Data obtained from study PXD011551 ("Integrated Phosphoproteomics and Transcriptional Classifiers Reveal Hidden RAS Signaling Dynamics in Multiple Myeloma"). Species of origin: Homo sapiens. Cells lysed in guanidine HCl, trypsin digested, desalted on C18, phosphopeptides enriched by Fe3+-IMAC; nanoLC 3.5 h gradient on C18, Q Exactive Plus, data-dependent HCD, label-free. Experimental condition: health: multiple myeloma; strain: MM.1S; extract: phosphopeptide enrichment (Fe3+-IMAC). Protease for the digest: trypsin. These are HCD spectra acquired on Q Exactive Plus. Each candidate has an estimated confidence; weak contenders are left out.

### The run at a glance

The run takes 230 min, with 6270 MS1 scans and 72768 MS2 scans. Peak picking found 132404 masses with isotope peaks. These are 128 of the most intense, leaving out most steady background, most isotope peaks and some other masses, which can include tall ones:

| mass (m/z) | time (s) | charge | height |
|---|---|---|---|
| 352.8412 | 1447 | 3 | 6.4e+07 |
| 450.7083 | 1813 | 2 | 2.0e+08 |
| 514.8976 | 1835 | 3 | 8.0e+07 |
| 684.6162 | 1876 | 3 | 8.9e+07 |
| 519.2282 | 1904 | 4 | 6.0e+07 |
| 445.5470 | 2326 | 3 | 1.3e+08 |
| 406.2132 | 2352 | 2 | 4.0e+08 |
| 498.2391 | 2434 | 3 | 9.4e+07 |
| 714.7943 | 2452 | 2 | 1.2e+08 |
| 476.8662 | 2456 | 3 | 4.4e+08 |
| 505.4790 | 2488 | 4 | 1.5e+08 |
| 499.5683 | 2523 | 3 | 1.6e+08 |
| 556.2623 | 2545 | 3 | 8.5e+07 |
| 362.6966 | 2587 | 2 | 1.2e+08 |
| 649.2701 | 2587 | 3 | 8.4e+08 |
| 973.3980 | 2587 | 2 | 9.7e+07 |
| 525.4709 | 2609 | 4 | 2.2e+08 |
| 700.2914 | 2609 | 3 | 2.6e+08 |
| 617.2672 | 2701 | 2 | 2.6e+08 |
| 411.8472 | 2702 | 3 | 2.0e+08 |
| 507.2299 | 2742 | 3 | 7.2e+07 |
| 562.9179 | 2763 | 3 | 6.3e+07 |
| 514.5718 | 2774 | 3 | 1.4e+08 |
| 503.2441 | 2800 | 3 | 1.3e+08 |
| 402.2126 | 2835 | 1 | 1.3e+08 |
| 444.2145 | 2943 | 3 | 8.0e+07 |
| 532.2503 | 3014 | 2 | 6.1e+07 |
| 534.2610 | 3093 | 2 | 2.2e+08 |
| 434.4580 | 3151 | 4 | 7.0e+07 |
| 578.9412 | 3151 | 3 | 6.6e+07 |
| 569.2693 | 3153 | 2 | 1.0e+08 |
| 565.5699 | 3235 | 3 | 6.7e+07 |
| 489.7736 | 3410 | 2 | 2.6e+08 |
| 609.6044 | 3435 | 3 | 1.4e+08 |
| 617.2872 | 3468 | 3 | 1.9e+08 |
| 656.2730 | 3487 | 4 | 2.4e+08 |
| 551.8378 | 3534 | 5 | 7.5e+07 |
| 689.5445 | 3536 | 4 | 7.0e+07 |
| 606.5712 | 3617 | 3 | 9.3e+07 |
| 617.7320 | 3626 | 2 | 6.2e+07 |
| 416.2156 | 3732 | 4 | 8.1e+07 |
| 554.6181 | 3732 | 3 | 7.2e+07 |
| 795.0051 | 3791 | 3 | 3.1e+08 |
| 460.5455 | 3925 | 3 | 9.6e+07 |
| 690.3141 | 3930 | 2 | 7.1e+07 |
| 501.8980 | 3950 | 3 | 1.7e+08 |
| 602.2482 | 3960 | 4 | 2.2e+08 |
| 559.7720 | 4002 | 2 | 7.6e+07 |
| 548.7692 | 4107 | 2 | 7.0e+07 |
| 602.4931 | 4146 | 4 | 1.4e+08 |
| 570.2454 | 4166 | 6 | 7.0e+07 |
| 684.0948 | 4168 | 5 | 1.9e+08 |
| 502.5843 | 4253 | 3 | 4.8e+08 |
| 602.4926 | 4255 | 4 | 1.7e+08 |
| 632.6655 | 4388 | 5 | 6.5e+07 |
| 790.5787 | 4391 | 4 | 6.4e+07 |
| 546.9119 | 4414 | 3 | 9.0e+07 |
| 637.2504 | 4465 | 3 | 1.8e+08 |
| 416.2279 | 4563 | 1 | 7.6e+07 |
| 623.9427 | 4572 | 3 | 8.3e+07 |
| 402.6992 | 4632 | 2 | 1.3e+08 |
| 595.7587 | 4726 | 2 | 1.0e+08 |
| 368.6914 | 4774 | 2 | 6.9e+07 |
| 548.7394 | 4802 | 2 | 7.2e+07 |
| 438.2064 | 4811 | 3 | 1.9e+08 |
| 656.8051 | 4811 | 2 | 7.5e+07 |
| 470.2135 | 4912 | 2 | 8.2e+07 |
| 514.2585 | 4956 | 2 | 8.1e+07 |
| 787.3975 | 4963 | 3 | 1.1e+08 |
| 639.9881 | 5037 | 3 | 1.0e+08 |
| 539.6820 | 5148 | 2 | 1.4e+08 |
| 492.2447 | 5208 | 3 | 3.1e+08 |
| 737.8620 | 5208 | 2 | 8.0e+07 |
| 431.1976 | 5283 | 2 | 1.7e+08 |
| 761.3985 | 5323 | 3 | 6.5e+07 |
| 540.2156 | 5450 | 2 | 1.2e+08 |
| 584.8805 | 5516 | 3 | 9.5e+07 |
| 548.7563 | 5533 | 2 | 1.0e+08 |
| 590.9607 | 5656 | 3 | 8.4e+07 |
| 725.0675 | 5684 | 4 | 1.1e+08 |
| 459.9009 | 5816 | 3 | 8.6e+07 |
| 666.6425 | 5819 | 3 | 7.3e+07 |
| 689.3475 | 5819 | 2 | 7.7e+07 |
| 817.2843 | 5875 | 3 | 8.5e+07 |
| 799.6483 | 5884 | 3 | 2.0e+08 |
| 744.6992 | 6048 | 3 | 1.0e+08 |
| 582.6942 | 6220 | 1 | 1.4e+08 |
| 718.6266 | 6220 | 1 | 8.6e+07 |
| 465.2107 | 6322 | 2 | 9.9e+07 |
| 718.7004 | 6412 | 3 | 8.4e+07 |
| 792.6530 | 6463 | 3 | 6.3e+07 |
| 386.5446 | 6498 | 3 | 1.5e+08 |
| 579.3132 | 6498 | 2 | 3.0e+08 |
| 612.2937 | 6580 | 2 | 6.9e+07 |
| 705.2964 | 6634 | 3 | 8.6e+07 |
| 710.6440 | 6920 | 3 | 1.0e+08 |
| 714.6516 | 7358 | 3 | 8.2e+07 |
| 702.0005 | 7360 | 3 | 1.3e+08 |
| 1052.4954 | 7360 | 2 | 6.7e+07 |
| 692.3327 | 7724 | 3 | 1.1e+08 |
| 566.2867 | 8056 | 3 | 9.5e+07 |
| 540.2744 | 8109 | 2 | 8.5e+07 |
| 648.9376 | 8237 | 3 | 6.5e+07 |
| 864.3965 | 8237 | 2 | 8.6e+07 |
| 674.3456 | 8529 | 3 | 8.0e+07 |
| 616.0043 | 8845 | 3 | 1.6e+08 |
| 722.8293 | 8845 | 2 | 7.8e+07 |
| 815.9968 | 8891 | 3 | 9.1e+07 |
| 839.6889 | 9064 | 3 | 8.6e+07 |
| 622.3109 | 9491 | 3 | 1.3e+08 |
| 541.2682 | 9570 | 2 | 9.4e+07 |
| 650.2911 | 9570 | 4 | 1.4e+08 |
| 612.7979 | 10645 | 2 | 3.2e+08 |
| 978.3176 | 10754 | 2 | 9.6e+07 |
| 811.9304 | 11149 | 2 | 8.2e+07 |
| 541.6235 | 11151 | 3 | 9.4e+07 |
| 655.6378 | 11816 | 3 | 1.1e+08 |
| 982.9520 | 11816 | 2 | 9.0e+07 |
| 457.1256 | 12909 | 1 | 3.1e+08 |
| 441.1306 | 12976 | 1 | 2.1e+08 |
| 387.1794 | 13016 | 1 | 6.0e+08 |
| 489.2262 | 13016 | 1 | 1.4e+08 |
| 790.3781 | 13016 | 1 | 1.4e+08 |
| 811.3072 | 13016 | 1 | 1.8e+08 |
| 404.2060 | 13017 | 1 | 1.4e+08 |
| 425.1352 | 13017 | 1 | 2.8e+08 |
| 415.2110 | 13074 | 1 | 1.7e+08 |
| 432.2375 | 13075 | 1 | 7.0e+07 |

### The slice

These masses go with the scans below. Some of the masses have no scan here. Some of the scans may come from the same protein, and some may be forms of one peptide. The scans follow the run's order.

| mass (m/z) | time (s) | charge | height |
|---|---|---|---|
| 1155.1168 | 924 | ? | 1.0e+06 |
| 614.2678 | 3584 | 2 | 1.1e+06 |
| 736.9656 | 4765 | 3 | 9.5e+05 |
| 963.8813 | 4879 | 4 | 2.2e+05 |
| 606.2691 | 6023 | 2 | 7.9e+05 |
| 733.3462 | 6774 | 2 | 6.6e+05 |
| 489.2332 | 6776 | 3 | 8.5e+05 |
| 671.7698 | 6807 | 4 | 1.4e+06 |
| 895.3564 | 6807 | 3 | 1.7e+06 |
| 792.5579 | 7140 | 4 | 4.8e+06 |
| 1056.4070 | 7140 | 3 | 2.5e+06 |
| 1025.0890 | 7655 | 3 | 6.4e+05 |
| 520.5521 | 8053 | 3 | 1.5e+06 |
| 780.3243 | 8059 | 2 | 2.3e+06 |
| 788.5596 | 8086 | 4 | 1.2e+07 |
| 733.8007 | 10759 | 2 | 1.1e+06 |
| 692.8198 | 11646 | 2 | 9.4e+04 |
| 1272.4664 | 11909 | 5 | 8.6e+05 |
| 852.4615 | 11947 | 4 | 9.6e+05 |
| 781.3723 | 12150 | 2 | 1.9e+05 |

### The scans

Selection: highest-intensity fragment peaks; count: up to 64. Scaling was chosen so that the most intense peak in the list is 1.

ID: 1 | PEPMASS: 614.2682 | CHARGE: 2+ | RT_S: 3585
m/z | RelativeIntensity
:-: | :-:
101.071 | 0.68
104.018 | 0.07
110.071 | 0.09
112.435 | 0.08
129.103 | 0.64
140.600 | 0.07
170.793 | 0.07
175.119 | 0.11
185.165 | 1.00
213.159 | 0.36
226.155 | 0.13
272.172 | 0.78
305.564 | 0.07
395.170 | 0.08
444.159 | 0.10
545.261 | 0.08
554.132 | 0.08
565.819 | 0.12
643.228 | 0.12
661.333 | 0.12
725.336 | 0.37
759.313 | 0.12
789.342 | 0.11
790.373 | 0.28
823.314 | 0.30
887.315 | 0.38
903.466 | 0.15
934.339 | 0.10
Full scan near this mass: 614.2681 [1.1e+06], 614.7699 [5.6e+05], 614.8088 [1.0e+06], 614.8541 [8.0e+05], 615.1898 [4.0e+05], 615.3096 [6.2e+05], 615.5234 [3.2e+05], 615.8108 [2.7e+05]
Ranked matches:
1) VIQPM[Oxidation]GM[Oxidation]S[Phospho]PR (prob. 0.99)
Fragment annotation:
| m/z | ion |
|---|---|
| 175.119 | y1 |
| 272.172 | y2 |
| 643.228 | y5 |
| 887.315 | y7 |
| 444.159 | y7++ |
| 213.159 | b2 |
| 789.342 | y7-H3PO4 |
| 823.314 | y7-CH4SO |
| 395.170 | y7-H3PO4++ |
| 185.165 | a2 |
| 101.071 | Q immonium |

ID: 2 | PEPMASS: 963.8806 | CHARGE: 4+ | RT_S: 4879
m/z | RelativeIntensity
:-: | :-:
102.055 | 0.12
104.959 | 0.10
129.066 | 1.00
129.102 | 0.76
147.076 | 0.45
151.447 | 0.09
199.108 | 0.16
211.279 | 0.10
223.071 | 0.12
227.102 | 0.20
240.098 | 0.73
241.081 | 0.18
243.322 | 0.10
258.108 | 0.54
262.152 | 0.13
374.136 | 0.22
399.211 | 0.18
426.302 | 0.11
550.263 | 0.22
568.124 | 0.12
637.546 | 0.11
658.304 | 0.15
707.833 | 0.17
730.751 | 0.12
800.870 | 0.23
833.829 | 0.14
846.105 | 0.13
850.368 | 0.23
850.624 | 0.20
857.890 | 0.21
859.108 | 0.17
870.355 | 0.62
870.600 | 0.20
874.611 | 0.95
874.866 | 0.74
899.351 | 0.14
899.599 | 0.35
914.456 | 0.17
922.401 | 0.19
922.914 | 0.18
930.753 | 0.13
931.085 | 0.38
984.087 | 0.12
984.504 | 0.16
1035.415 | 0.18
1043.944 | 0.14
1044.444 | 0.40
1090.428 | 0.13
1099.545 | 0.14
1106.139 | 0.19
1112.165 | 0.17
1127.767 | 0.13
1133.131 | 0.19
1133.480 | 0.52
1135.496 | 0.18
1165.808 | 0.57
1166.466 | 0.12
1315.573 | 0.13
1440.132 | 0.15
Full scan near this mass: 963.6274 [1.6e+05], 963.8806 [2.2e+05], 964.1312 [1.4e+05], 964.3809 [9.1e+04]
Ranked matches:
1) EQPEM[Oxidation]EDANS[Phospho]EKS[Phospho]IN[Deamidated]EENGEVSEDQSQNKHSR via the M+1 peak (prob. 0.65)
2) EQPEM[Oxidation]EDANS[Phospho]EKS[Phospho]INEEN[Deamidated]GEVSEDQSQNKHSR via the M+1 peak (prob. 0.20)
Fragment annotation for the leading candidate:
| m/z | ion |
|---|---|
| 262.152 | y2 |
| 399.211 | y3 |
| 984.504 | y8 |
| 1099.545 | y9 |
| 550.263 | y9++ |
| 1315.573 | y11 |
| 658.304 | y11++ |
| 707.833 | y12++ |
| 800.870 | y14++ |
| 857.890 | y15++ |
| 922.401 | y16++ |
| 1044.444 | y18++ |
| 1166.466 | y29+++ |
| 899.351 | y30++++ |
| 258.108 | b2 |
| 1135.496 | y20-H3PO4++ |
| 1440.132 | y25-H3PO4++ |
| 240.098 | b2-H2O |
| 241.081 | b2-NH3 |
| 833.829 | b14-H3PO4++ |
| 102.055 | a1 |
| 374.136 | int. PEM[Oxidation] |
| 899.599 | y30++++ 13C |

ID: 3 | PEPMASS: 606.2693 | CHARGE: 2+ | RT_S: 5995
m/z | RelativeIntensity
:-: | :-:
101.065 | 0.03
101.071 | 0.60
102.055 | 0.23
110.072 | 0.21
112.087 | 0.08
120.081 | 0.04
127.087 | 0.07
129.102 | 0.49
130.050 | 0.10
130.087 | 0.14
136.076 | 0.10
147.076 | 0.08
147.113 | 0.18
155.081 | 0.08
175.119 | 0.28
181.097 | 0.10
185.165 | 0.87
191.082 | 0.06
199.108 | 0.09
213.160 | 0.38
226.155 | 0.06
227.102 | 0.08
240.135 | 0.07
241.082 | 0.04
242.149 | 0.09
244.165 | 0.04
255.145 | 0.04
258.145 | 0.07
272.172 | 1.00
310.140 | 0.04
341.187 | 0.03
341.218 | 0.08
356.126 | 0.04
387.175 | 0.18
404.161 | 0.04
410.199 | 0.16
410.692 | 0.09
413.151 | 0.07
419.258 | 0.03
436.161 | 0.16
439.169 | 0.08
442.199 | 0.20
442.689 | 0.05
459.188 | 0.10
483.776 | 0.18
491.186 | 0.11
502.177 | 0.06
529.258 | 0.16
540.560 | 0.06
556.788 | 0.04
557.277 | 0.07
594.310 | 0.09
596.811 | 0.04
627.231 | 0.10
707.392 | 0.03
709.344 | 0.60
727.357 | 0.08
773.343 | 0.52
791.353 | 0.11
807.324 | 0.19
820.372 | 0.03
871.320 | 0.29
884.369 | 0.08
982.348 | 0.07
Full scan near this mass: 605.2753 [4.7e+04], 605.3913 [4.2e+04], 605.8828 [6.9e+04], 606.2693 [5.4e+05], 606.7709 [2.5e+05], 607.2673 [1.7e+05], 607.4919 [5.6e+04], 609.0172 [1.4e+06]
Relative to scan 1, the neutral mass is about 16.00 Da lighter. Recurring here: that scan's b2, y1 and y2. Moved by the same mass, divided by the ion's charge: scan 1's y5 to 627.231, y7 to 871.320, y7++ to 436.161.
Ranked matches:
1) VIQPM[Oxidation]GMS[Phospho]PR (prob. 0.99)
Fragment annotation:
| m/z | ion |
|---|---|
| 175.119 | y1 |
| 272.172 | y2 |
| 439.169 | y3 |
| 627.231 | y5 |
| 871.320 | y7 |
| 436.161 | y7++ |
| 213.160 | b2 |
| 341.218 | b3 |
| 255.145 | y2-NH3 |
| 529.258 | y5-H3PO4 |
| 773.343 | y7-H3PO4 |
| 807.324 | y7-CH4SO |
| 387.175 | y7-H3PO4++ |
| 404.161 | y7-CH4SO++ |
| 982.348 | y8-NH3 |
| 491.186 | y8-H2O++ |
| 185.165 | a2 |
| 557.277 | precursor-H3PO4++ |
| 242.149 | int. IQ |
| 101.071 | Q immonium |
| 112.087 | R-NH3 immonium |

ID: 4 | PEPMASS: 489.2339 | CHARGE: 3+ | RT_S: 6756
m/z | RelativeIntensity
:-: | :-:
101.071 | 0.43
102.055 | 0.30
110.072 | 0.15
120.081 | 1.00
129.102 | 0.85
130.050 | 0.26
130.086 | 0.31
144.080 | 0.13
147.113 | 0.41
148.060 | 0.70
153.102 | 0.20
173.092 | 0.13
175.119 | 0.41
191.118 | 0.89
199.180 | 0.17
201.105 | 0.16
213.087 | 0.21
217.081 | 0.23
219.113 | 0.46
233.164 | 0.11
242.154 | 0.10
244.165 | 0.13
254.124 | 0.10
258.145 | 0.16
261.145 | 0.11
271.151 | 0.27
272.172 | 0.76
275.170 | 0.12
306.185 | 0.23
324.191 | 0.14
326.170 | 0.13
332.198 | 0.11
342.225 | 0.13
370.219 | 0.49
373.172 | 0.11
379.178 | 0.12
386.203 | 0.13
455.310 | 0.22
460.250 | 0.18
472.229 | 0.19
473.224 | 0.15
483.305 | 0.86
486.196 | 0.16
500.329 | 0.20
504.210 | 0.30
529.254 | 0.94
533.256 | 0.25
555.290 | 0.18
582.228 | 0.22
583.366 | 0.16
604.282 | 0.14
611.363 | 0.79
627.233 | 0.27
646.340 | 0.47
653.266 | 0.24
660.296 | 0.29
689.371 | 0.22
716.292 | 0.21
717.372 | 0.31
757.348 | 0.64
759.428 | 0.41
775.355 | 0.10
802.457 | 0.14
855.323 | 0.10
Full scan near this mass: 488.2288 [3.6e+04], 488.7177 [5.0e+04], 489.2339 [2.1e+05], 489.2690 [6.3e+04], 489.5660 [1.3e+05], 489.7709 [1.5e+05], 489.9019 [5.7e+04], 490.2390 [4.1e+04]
Against scan 3, this peptide measures about 254.16 Da heavier. Shared peaks include that scan's y1, y2 and y5.
Ranked matches:
1) NRVIQPMGMS[Phospho]PR (prob. 0.99)
Fragment annotation:
| m/z | ion |
|---|---|
| 175.119 | y1 |
| 272.172 | y2 |
| 627.233 | y5 |
| 855.323 | y7 |
| 271.151 | b2 |
| 370.219 | b3 |
| 483.305 | b4 |
| 242.154 | b4++ |
| 611.363 | b5 |
| 306.185 | b5++ |
| 472.229 | y4-H3PO4 |
| 529.254 | y5-H3PO4 |
| 660.296 | y6-H3PO4 |
| 757.348 | y7-H3PO4 |
| 379.178 | y7-H3PO4++ |
| 254.124 | b2-NH3 |
| 342.225 | a3 |
| 455.310 | a4 |
| 583.366 | a5 |
| 101.071 | Q immonium |

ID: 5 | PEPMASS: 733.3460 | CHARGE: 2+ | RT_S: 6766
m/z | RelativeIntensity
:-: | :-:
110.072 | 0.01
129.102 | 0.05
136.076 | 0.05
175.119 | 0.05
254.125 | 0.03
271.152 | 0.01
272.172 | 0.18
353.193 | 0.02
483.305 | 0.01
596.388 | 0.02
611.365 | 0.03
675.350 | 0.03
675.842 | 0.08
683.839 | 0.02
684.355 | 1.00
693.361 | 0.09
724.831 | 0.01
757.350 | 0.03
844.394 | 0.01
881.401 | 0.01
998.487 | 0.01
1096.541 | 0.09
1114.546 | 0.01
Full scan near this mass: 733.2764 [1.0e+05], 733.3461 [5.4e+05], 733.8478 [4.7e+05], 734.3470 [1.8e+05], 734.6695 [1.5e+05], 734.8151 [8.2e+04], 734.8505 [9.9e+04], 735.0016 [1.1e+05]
The same neutral mass as scan 4, in a different charge state and at about the same time. The peaks in common include scan 4's b2, b4, b5, y1 and y2.
Ranked matches:
1) NRVIQPMGMS[Phospho]PR (prob. 0.99)
Fragment annotation:
| m/z | ion |
|---|---|
| 175.119 | y1 |
| 272.172 | y2 |
| 271.152 | b2 |
| 483.305 | b4 |
| 611.365 | b5 |
| 757.350 | y7-H3PO4 |
| 998.487 | y9-H3PO4 |
| 254.125 | b2-NH3 |
| 353.193 | b3-NH3 |
| 1096.541 | b10-H3PO4 |
| 684.355 | precursor-H3PO4++ |
| 724.831 | precursor-NH3++ |

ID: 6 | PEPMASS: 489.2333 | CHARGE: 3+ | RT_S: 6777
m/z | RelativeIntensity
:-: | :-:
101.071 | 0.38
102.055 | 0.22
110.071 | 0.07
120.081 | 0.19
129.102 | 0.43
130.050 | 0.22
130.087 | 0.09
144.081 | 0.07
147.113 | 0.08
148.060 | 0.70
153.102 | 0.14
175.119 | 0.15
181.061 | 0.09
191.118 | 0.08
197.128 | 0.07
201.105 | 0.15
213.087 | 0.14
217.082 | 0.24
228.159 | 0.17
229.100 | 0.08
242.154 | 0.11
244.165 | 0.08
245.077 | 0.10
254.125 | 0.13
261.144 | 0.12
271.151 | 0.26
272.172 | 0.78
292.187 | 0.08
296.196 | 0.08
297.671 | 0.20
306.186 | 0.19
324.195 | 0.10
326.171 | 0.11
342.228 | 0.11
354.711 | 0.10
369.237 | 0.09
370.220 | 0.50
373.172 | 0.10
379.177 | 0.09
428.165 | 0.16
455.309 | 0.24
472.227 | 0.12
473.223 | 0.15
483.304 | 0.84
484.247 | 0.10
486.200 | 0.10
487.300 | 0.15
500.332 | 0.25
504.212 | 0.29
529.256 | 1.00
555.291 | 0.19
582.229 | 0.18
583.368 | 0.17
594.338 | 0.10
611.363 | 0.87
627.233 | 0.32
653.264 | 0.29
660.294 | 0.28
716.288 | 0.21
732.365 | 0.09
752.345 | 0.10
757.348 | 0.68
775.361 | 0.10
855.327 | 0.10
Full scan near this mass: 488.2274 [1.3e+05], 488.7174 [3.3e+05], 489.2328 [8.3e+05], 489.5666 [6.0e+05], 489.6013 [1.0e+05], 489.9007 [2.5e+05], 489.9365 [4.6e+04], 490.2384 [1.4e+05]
The same neutral mass as scan 5, in a different charge state and at about the same time. The peaks in common include that scan's b2, b4, b5, y1 and y2.
Ranked matches:
1) NRVIQPMGMS[Phospho]PR (prob. 0.99)
Fragment annotation:
| m/z | ion |
|---|---|
| 175.119 | y1 |
| 272.172 | y2 |
| 627.233 | y5 |
| 855.327 | y7 |
| 428.165 | y7++ |
| 271.151 | b2 |
| 370.220 | b3 |
| 483.304 | b4 |
| 242.154 | b4++ |
| 611.363 | b5 |
| 306.186 | b5++ |
| 354.711 | b6++ |
| 529.256 | y5-H3PO4 |
| 660.294 | y6-H3PO4 |
| 757.348 | y7-H3PO4 |
| 379.177 | y7-H3PO4++ |
| 254.125 | b2-NH3 |
| 594.338 | b5-NH3 |
| 297.671 | b5-NH3++ |
| 342.228 | a3 |
| 455.309 | a4 |
| 583.368 | a5 |
| 201.105 | int. PM-CO |
| 229.100 | int. PM |
| 101.071 | Q immonium |

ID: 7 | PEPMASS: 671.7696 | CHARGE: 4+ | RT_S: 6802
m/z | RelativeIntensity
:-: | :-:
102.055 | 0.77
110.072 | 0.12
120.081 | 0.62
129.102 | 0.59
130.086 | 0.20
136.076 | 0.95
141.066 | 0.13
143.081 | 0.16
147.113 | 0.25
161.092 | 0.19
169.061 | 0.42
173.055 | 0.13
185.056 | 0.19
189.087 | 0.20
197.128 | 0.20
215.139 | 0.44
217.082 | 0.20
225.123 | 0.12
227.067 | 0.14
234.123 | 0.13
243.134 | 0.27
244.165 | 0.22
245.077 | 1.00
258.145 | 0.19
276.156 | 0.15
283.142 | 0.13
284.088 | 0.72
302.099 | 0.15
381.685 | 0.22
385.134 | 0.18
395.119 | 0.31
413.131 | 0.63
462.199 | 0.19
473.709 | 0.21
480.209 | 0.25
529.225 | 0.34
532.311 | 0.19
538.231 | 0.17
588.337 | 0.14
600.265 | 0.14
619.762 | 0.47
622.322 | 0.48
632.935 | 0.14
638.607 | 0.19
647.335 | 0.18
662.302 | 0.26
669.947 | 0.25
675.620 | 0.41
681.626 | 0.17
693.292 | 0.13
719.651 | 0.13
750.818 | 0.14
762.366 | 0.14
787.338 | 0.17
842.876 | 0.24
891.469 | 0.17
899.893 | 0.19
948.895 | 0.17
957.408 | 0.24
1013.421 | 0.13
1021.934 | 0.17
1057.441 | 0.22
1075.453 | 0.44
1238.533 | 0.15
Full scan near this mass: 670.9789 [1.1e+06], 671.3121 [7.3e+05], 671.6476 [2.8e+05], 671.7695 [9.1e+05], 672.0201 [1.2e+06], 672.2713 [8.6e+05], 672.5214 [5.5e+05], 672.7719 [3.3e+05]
Ranked matches:
1) EGDELEDNGKNFYES[Phospho]DDDQKEK (prob. 0.99)
Fragment annotation:
| m/z | ion |
|---|---|
| 147.113 | y1 |
| 276.156 | y2 |
| 532.311 | y4 |
| 647.335 | y5 |
| 762.366 | y6 |
| 381.685 | y6++ |
| 948.895 | y15++ |
| 632.935 | y15+++ |
| 302.099 | b3 |
| 129.102 | y1-H2O |
| 130.086 | y1-NH3 |
| 258.145 | y2-H2O |
| 473.709 | y8-H3PO4++ |
| 1075.453 | y9-H3PO4 |
| 538.231 | y9-H3PO4++ |
| 1238.533 | y10-H3PO4 |
| 619.762 | y10-H3PO4++ |
| 693.292 | y11-H3PO4++ |
| 842.876 | y14-H3PO4++ |
| 899.893 | y15-H3PO4++ |
| 957.408 | y16-H3PO4++ |
| 1021.934 | y17-H3PO4++ |
| 169.061 | b2-H2O |
| 284.088 | b3-H2O |
| 413.131 | b4-H2O |
| 102.055 | a1 |
| 173.055 | int. GD |
| 215.139 | int. EL-CO |
| 217.082 | int. DE-CO |
| 225.123 | int. EL-H2O |
| 227.067 | int. DE-H2O |
| 243.134 | int. EL |
| 245.077 | int. DE |
| 120.081 | F immonium |
| 136.076 | Y immonium |

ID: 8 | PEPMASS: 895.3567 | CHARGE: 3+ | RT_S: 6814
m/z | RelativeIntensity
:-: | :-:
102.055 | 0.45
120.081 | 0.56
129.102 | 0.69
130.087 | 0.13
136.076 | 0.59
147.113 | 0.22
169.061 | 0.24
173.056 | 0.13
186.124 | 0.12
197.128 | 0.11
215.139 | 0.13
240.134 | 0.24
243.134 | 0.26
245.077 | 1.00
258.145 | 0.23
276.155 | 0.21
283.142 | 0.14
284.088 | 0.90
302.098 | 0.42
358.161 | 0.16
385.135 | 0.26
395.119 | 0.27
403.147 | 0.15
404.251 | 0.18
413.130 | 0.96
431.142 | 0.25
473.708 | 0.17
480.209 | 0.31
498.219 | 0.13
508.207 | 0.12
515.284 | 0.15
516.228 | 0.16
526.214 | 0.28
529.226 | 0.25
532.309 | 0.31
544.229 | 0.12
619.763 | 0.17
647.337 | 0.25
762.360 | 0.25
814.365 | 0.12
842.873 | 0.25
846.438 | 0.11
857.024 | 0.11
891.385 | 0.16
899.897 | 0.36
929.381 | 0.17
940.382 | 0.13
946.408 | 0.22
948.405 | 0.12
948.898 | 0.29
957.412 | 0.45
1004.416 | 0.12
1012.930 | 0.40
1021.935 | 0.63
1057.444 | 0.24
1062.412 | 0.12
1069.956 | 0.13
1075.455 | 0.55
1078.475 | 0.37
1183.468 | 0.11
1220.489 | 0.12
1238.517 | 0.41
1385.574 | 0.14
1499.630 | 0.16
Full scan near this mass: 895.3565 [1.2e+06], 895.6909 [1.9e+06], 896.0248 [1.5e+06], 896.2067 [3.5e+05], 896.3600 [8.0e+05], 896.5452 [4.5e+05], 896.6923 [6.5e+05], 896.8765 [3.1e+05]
The same neutral mass as scan 7, in a different charge state and at about the same time. Recurring here: that scan's b3, y1, y2, y4, y5, y6 and y15++.
Ranked matches:
1) EGDELEDNGKNFYES[Phospho]DDDQKEK (prob. 0.99)
Fragment annotation:
| m/z | ion |
|---|---|
| 147.113 | y1 |
| 276.155 | y2 |
| 404.251 | y3 |
| 532.309 | y4 |
| 647.337 | y5 |
| 762.360 | y6 |
| 948.898 | y15++ |
| 302.098 | b3 |
| 431.142 | b4 |
| 544.229 | b5 |
| 129.102 | y1-H2O |
| 130.087 | y1-NH3 |
| 258.145 | y2-H2O |
| 515.284 | y4-NH3 |
| 946.408 | y8-H3PO4 |
| 473.708 | y8-H3PO4++ |
| 1075.455 | y9-H3PO4 |
| 1238.517 | y10-H3PO4 |
| 619.763 | y10-H3PO4++ |
| 1385.574 | y11-H3PO4 |
| 1499.630 | y12-H3PO4 |
| 814.365 | y13-H3PO4++ |
| 842.873 | y14-H3PO4++ |
| 899.897 | y15-H3PO4++ |
| 940.382 | y15-NH3++ |
| 957.412 | y16-H3PO4++ |
| 1021.935 | y17-H3PO4++ |
| 1062.412 | y17-NH3++ |
| 1078.475 | y18-H3PO4++ |
| 169.061 | b2-H2O |
| 284.088 | b3-H2O |
| 413.130 | b4-H2O |
| 526.214 | b5-H2O |
| 1220.489 | b21-H3PO4++ |
| 102.055 | a1 |
| 403.147 | a4 |
| 516.228 | a5 |
| 173.056 | int. GD |
| 186.124 | int. GK |
| 215.139 | int. EL-CO |
| 243.134 | int. EL |
| 245.077 | int. DE |
| 358.161 | int. DEL |
| 120.081 | F immonium |
| 136.076 | Y immonium |

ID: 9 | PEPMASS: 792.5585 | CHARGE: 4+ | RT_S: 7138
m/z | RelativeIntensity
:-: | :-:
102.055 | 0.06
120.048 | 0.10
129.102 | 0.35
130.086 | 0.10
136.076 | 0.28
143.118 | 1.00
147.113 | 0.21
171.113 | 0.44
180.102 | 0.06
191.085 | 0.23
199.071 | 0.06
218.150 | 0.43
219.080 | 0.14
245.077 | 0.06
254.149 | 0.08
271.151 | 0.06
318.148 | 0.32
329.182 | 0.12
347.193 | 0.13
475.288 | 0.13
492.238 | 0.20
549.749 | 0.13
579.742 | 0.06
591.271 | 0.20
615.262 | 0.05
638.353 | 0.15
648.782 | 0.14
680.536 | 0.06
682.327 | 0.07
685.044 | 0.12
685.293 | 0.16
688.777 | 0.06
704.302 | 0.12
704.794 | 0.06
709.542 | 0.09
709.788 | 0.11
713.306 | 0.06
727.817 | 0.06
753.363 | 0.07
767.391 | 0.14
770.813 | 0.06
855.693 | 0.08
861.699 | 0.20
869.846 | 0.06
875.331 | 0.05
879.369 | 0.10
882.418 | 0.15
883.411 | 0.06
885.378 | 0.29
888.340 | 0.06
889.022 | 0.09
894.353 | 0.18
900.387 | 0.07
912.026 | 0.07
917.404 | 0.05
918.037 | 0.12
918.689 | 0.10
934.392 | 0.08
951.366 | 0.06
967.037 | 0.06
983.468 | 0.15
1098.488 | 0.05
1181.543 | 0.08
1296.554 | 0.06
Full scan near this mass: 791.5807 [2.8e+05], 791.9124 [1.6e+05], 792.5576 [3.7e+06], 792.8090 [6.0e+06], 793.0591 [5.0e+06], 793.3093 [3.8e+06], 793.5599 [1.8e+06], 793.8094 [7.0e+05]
Ranked matches:
1) GLM[Oxidation]AGGRPEGQYS[Phospho]EDEDT[Phospho]DTDEYKEAK (prob. 0.80)
2) GLM[Oxidation]AGGRPEGQY[Phospho]SEDEDT[Phospho]DTDEYKEAK (prob. 0.20)
Fragment annotation for the leading candidate:
| m/z | ion |
|---|---|
| 147.113 | y1 |
| 218.150 | y2 |
| 347.193 | y3 |
| 475.288 | y4 |
| 638.353 | y5 |
| 767.391 | y6 |
| 882.418 | y7 |
| 983.468 | y8 |
| 492.238 | y8++ |
| 1098.488 | y9 |
| 549.749 | y9++ |
| 171.113 | b2 |
| 318.148 | b3 |
| 129.102 | y1-H2O |
| 130.086 | y1-NH3 |
| 329.182 | y3-H2O |
| 591.271 | y10-H3PO4++ |
| 1296.554 | y11-H3PO4 |
| 648.782 | y11-H3PO4++ |
| 713.306 | y12-H3PO4++ |
| 770.813 | y13-H3PO4++ |
| 875.331 | y14-H2O++ |
| 254.149 | b3-CH4SO |
| 143.118 | a2 |
| 191.085 | int. M[Oxidation]A-CO |
| 219.080 | int. M[Oxidation]A |
| 245.077 | int. ED |
| 271.151 | int. GGR |
| 102.055 | E immonium |
| 136.076 | Y immonium |

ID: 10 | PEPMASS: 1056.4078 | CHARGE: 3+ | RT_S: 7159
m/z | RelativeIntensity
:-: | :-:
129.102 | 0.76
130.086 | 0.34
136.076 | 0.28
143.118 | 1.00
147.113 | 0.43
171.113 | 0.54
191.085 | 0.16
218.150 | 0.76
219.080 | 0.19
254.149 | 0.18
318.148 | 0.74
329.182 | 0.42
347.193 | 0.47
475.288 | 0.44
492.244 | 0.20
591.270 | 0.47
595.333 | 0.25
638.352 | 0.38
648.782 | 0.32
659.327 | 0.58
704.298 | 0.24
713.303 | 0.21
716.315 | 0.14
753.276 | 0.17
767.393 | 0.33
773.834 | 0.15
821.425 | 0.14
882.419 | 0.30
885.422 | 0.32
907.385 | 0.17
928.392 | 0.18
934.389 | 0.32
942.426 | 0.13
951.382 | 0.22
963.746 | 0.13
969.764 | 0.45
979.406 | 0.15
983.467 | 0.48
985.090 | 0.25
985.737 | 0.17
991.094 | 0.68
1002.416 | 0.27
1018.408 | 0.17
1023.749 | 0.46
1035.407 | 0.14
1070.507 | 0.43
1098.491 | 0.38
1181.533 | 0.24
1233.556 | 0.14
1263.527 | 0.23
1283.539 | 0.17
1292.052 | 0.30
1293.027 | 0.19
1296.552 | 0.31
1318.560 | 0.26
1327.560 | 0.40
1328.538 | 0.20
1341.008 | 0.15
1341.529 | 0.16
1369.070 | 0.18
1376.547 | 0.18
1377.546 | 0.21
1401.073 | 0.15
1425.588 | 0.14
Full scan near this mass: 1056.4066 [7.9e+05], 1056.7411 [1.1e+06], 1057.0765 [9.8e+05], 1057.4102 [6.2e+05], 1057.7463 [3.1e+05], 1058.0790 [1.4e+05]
Ranked matches:
1) GLM[Oxidation]AGGRPEGQYS[Phospho]EDEDT[Phospho]DTDEYKEAK (prob. 0.98)
Fragment annotation:
| m/z | ion |
|---|---|
| 147.113 | y1 |
| 218.150 | y2 |
| 347.193 | y3 |
| 475.288 | y4 |
| 638.352 | y5 |
| 767.393 | y6 |
| 882.419 | y7 |
| 983.467 | y8 |
| 1098.491 | y9 |
| 171.113 | b2 |
| 318.148 | b3 |
| 659.327 | b7 |
| 885.422 | b9 |
| 1070.507 | b11 |
| 129.102 | y1-H2O |
| 130.086 | y1-NH3 |
| 329.182 | y3-H2O |
| 1181.533 | y10-H3PO4 |
| 591.270 | y10-H3PO4++ |
| 1296.552 | y11-H3PO4 |
| 648.782 | y11-H3PO4++ |
| 713.303 | y12-H3PO4++ |
| 254.149 | b3-CH4SO |
| 595.333 | b7-CH4SO |
| 821.425 | b9-CH4SO |
| 716.315 | b14-H3PO4++ |
| 773.834 | b15-H3PO4++ |
| 143.118 | a2 |
| 1023.749 | precursor-H3PO4+++ |
| 191.085 | int. M[Oxidation]A-CO |
| 219.080 | int. M[Oxidation]A |
| 492.244 | int. YKEA |
| 136.076 | Y immonium |

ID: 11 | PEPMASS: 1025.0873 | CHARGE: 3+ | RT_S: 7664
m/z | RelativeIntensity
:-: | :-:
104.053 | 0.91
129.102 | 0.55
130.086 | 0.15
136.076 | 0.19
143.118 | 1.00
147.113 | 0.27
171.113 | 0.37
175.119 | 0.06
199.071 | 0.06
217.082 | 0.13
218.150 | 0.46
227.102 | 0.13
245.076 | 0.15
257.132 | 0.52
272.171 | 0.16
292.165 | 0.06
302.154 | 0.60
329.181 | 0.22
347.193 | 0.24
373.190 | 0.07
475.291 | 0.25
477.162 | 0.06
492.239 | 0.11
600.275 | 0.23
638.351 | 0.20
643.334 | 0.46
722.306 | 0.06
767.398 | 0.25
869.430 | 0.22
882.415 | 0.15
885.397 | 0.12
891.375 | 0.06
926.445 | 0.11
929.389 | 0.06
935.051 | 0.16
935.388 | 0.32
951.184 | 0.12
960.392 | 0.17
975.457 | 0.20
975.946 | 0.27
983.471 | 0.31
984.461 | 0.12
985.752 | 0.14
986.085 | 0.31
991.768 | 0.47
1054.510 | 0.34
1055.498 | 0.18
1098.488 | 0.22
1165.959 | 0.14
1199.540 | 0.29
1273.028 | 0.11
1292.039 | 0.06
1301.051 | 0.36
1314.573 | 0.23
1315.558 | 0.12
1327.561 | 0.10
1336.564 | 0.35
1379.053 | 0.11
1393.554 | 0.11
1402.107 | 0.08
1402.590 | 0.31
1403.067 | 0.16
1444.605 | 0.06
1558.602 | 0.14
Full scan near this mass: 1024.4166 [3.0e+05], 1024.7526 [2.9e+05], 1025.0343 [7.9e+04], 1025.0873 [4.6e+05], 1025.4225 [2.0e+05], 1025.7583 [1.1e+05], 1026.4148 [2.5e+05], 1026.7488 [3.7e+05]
Ranked matches:
1) GLMAGGRPEGQYS[Phospho]EDEDTDTDEYKEAK via the M+2 peak (prob. 0.99)
Fragment annotation:
| m/z | ion |
|---|---|
| 147.113 | y1 |
| 218.150 | y2 |
| 347.193 | y3 |
| 475.291 | y4 |
| 638.351 | y5 |
| 767.398 | y6 |
| 882.415 | y7 |
| 983.471 | y8 |
| 492.239 | y8++ |
| 1098.488 | y9 |
| 1199.540 | y10 |
| 600.275 | y10++ |
| 1314.573 | y11 |
| 722.306 | y12++ |
| 171.113 | b2 |
| 302.154 | b3 |
| 373.190 | b4 |
| 643.334 | b7 |
| 869.430 | b9 |
| 926.445 | b10 |
| 1054.510 | b11 |
| 129.102 | y1-H2O |
| 130.086 | y1-NH3 |
| 329.181 | y3-H2O |
| 960.392 | y16-H3PO4++ |
| 1301.051 | y23-H3PO4++ |
| 1336.564 | y24-H3PO4++ |
| 143.118 | a2 |
| 991.768 | precursor-H3PO4+++ |
| 199.071 | int. DT-H2O |
| 217.082 | int. DT |
| 227.102 | int. PE |
| 245.076 | int. ED |
| 292.165 | int. YK |
| 104.053 | M immonium |
| 136.076 | Y immonium |

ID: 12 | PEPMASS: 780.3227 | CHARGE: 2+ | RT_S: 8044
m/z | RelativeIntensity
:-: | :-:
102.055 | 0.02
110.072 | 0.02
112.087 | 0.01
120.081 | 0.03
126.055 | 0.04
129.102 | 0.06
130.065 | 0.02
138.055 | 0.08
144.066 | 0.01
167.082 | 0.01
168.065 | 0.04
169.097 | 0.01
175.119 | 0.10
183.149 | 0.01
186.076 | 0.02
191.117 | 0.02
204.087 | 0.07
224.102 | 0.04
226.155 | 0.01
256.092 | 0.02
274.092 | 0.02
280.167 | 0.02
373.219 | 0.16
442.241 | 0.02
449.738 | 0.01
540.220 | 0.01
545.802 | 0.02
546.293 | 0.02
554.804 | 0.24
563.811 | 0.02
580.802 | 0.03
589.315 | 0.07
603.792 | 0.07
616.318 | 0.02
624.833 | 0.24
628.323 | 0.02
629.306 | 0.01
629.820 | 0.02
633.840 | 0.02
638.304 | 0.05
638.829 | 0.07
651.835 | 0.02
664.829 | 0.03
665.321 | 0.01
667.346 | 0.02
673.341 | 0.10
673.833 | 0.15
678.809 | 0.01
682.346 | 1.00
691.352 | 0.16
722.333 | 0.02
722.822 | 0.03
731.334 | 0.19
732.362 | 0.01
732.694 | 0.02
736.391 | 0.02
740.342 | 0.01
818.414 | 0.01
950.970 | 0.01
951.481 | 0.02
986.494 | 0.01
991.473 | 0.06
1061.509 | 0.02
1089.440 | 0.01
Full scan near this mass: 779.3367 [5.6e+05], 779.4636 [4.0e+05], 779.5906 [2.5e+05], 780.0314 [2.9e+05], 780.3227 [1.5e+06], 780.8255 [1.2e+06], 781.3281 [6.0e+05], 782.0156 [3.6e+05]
Ranked matches:
1) DAS[Phospho]PINRWS[Phospho]PTR (prob. 0.99)
Fragment annotation:
| m/z | ion |
|---|---|
| 175.119 | y1 |
| 373.219 | y3 |
| 540.220 | y4 |
| 603.792 | y9++ |
| 442.241 | y4-H3PO4 |
| 628.323 | y5-H3PO4 |
| 449.738 | y7-H3PO4++ |
| 554.804 | y9-H3PO4++ |
| 638.304 | y10-H3PO4++ |
| 256.092 | b3-H3PO4 |
| 1089.440 | b9-H3PO4 |
| 731.334 | precursor-H3PO4++ |
| 112.087 | R-NH3 immonium |

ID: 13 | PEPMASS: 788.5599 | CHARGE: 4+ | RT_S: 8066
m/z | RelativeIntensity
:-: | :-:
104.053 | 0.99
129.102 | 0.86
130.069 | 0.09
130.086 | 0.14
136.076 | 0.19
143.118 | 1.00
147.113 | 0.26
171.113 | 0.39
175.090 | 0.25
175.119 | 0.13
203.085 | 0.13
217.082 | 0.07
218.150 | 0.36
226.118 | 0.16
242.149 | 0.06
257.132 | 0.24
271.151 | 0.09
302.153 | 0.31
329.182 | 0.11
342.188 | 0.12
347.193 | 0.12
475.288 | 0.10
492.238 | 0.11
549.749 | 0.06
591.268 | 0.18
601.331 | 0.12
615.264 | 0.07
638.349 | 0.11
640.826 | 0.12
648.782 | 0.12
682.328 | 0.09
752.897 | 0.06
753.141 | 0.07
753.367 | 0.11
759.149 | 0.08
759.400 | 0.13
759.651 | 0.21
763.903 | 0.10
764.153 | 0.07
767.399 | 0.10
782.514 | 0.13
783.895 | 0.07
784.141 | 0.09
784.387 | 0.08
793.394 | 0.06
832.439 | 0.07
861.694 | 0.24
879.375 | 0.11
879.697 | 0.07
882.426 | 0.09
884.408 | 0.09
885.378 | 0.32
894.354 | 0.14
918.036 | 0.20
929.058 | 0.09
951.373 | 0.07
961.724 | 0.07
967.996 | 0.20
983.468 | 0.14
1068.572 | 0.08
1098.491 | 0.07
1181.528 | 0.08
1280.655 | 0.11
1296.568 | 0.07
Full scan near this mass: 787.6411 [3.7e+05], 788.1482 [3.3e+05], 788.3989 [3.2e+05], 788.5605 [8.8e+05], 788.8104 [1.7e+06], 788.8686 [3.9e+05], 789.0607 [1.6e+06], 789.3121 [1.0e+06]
Relative to scan 10, the neutral mass is about 15.99 Da lighter. The peaks in common include that scan's y2, y3, y4, y5, y6, y7, y8 and y9. Moved by the same mass: scan 10's b3 to 302.153.
Ranked matches:
1) GLMAGGRPEGQYS[Phospho]EDEDT[Phospho]DTDEYKEAK (prob. 0.80)
2) GLMAGGRPEGQY[Phospho]SEDEDT[Phospho]DTDEYKEAK (prob. 0.20)
Fragment annotation for the leading candidate:
| m/z | ion |
|---|---|
| 147.113 | y1 |
| 218.150 | y2 |
| 347.193 | y3 |
| 475.288 | y4 |
| 638.349 | y5 |
| 767.399 | y6 |
| 882.426 | y7 |
| 983.468 | y8 |
| 492.238 | y8++ |
| 1098.491 | y9 |
| 549.749 | y9++ |
| 171.113 | b2 |
| 302.153 | b3 |
| 129.102 | y1-H2O |
| 130.086 | y1-NH3 |
| 329.182 | y3-H2O |
| 1181.528 | y10-H3PO4 |
| 591.268 | y10-H3PO4++ |
| 1296.568 | y11-H3PO4 |
| 648.782 | y11-H3PO4++ |
| 143.118 | a2 |
| 175.090 | int. MA-CO |
| 203.085 | int. MA |
| 217.082 | int. DT |
| 271.151 | int. GGR |
| 342.188 | int. AGGR |
| 104.053 | M immonium |
| 136.076 | Y immonium |

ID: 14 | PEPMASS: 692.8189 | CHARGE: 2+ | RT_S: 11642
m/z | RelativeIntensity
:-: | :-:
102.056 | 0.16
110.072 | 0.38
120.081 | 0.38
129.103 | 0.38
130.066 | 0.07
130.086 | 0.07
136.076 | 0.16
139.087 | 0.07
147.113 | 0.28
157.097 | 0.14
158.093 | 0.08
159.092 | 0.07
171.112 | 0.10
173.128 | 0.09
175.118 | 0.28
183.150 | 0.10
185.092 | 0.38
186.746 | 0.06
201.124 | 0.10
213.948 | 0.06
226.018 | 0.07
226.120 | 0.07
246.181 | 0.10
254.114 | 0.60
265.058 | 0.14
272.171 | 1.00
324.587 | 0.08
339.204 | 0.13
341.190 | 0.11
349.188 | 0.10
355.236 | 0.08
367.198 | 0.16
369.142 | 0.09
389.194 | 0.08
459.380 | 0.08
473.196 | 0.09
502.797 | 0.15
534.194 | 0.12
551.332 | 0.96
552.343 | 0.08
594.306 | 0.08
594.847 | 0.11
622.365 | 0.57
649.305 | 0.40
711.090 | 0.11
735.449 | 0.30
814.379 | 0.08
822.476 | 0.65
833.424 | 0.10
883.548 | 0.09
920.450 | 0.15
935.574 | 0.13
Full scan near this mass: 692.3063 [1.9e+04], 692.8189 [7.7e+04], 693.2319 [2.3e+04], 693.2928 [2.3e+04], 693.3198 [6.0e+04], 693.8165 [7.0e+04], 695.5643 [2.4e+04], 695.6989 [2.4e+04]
Ranked matches:
1) SPS[Phospho]LSLAPLS[Phospho]PR (prob. 0.55)
2) S[Phospho]PSLSLAPLS[Phospho]PR (prob. 0.45)
Fragment annotation for the leading candidate:
| m/z | ion |
|---|---|
| 175.118 | y1 |
| 272.171 | y2 |
| 649.305 | y5 |
| 833.424 | y7 |
| 920.450 | y8 |
| 185.092 | b2 |
| 158.093 | y1-NH3 |
| 341.190 | y3-H3PO4 |
| 551.332 | y5-H3PO4 |
| 622.365 | y6-H3PO4 |
| 735.449 | y7-H3PO4 |
| 822.476 | y8-H3PO4 |
| 254.114 | b3-H3PO4 |
| 367.198 | b4-H3PO4 |
| 534.194 | b5-H2O |
| 157.097 | a2 |
| 173.128 | int. LS-CO |
| 201.124 | int. LS |
| 265.058 | int. PS[Phospho] |

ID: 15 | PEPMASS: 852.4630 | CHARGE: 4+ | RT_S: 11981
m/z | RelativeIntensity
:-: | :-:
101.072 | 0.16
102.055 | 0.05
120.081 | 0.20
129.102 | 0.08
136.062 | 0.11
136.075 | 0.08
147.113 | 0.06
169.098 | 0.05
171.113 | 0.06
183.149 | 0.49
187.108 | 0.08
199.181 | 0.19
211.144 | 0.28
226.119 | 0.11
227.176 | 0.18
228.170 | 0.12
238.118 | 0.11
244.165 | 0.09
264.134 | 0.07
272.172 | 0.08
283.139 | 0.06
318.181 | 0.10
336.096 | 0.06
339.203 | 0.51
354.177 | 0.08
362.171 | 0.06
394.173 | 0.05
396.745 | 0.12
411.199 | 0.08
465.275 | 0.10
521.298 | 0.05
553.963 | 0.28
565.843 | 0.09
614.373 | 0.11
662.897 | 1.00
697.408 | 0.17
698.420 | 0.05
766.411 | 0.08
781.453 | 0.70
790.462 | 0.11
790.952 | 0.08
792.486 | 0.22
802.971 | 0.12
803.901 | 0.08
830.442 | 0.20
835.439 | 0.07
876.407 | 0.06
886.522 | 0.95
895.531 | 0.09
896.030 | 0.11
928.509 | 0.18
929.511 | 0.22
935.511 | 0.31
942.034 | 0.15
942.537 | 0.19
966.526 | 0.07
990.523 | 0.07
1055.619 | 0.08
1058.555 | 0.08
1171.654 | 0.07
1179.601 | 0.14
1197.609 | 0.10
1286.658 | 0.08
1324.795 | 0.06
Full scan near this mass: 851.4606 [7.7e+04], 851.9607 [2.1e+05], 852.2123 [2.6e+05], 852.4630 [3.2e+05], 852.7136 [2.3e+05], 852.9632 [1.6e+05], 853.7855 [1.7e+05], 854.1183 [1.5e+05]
Ranked matches: unknown

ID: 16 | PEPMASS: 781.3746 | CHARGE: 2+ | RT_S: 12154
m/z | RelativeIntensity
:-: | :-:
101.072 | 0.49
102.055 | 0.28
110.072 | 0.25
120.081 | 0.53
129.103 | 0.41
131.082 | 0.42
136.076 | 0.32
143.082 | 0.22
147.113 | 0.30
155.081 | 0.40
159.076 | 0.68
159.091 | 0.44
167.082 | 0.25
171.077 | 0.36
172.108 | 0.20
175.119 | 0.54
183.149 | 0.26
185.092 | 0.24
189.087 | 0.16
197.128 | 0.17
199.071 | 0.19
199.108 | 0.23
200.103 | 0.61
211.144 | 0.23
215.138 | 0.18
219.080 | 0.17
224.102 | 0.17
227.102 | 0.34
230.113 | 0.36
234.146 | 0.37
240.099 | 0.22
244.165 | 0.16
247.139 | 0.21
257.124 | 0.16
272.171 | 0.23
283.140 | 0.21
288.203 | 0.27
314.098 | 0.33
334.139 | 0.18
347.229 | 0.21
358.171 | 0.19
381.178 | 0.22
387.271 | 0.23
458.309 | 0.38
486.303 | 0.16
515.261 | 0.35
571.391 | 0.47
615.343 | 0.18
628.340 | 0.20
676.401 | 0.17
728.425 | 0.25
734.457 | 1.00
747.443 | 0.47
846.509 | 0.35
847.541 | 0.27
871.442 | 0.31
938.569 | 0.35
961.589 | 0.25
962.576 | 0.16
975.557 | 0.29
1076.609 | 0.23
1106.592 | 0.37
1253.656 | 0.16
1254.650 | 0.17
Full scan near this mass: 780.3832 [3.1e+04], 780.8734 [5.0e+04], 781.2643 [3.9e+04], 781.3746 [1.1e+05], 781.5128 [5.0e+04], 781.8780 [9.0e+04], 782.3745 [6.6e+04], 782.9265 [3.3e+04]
Ranked matches:
1) SAAQMEVAS[Phospho]FLLSK (prob. 0.99)
Fragment annotation:
| m/z | ion |
|---|---|
| 147.113 | y1 |
| 234.146 | y2 |
| 347.229 | y3 |
| 159.076 | b2 |
| 230.113 | b3 |
| 358.171 | b4 |
| 129.103 | y1-H2O |
| 676.401 | y6-H3PO4 |
| 747.443 | y7-H3PO4 |
| 846.509 | y8-H3PO4 |
| 975.557 | y9-H3PO4 |
| 1106.592 | y10-H3PO4 |
| 131.082 | a2 |
| 101.072 | Q immonium |
| 102.055 | E immonium |
| 120.081 | F immonium |

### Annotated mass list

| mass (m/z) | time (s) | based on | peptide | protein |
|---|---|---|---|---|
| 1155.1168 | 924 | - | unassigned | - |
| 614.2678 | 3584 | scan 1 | VIQPM[Oxidation]GM[Oxidation]S[Phospho]PR | RIC8A |
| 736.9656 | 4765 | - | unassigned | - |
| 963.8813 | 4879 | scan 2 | EQPEM[Oxidation]EDANS[Phospho]EKS[Phospho]IN[Deamidated]EENGEVSEDQSQNKHSR via the M+1 peak (uncertain) | PRP4K, if the peptide is right |
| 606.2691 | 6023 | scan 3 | VIQPM[Oxidation]GMS[Phospho]PR | RIC8A |
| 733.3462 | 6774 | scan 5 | NRVIQPMGMS[Phospho]PR | RIC8A |
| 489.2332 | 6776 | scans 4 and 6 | NRVIQPMGMS[Phospho]PR | RIC8A |
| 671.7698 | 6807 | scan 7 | EGDELEDNGKNFYES[Phospho]DDDQKEK | AP3B1 |
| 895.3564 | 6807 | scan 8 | EGDELEDNGKNFYES[Phospho]DDDQKEK | AP3B1 |
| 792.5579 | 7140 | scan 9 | GLM[Oxidation]AGGRPEGQYS[Phospho]EDEDT[Phospho]DTDEYKEAK (site uncertain) | RIC8A |
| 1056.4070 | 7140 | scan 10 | GLM[Oxidation]AGGRPEGQYS[Phospho]EDEDT[Phospho]DTDEYKEAK | RIC8A |
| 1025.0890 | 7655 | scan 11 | GLMAGGRPEGQYS[Phospho]EDEDTDTDEYKEAK via the M+2 peak | RIC8A |
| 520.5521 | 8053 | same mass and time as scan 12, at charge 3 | DAS[Phospho]PINRWS[Phospho]PTR | PRP4K |
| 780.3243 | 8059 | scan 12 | DAS[Phospho]PINRWS[Phospho]PTR | PRP4K |
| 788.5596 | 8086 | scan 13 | GLMAGGRPEGQYS[Phospho]EDEDT[Phospho]DTDEYKEAK (site uncertain) | RIC8A |
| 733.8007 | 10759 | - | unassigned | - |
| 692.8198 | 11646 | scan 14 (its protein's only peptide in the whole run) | SPS[Phospho]LSLAPLS[Phospho]PR (site uncertain) | CNKSR1 (rests on one peptide) |
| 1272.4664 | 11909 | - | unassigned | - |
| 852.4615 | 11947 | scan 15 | unassigned | - |
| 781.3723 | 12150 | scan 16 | SAAQMEVAS[Phospho]FLLSK | CDC20 |

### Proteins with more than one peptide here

- Scans 1, 3, 4, 5, 6, 9, 10, 11 and 13: 3 peptides of Chaperone Ric-8A (RIC8A, Q9NPQ8). These scans cover residues 424-450 and 493-504 of its 531 residues.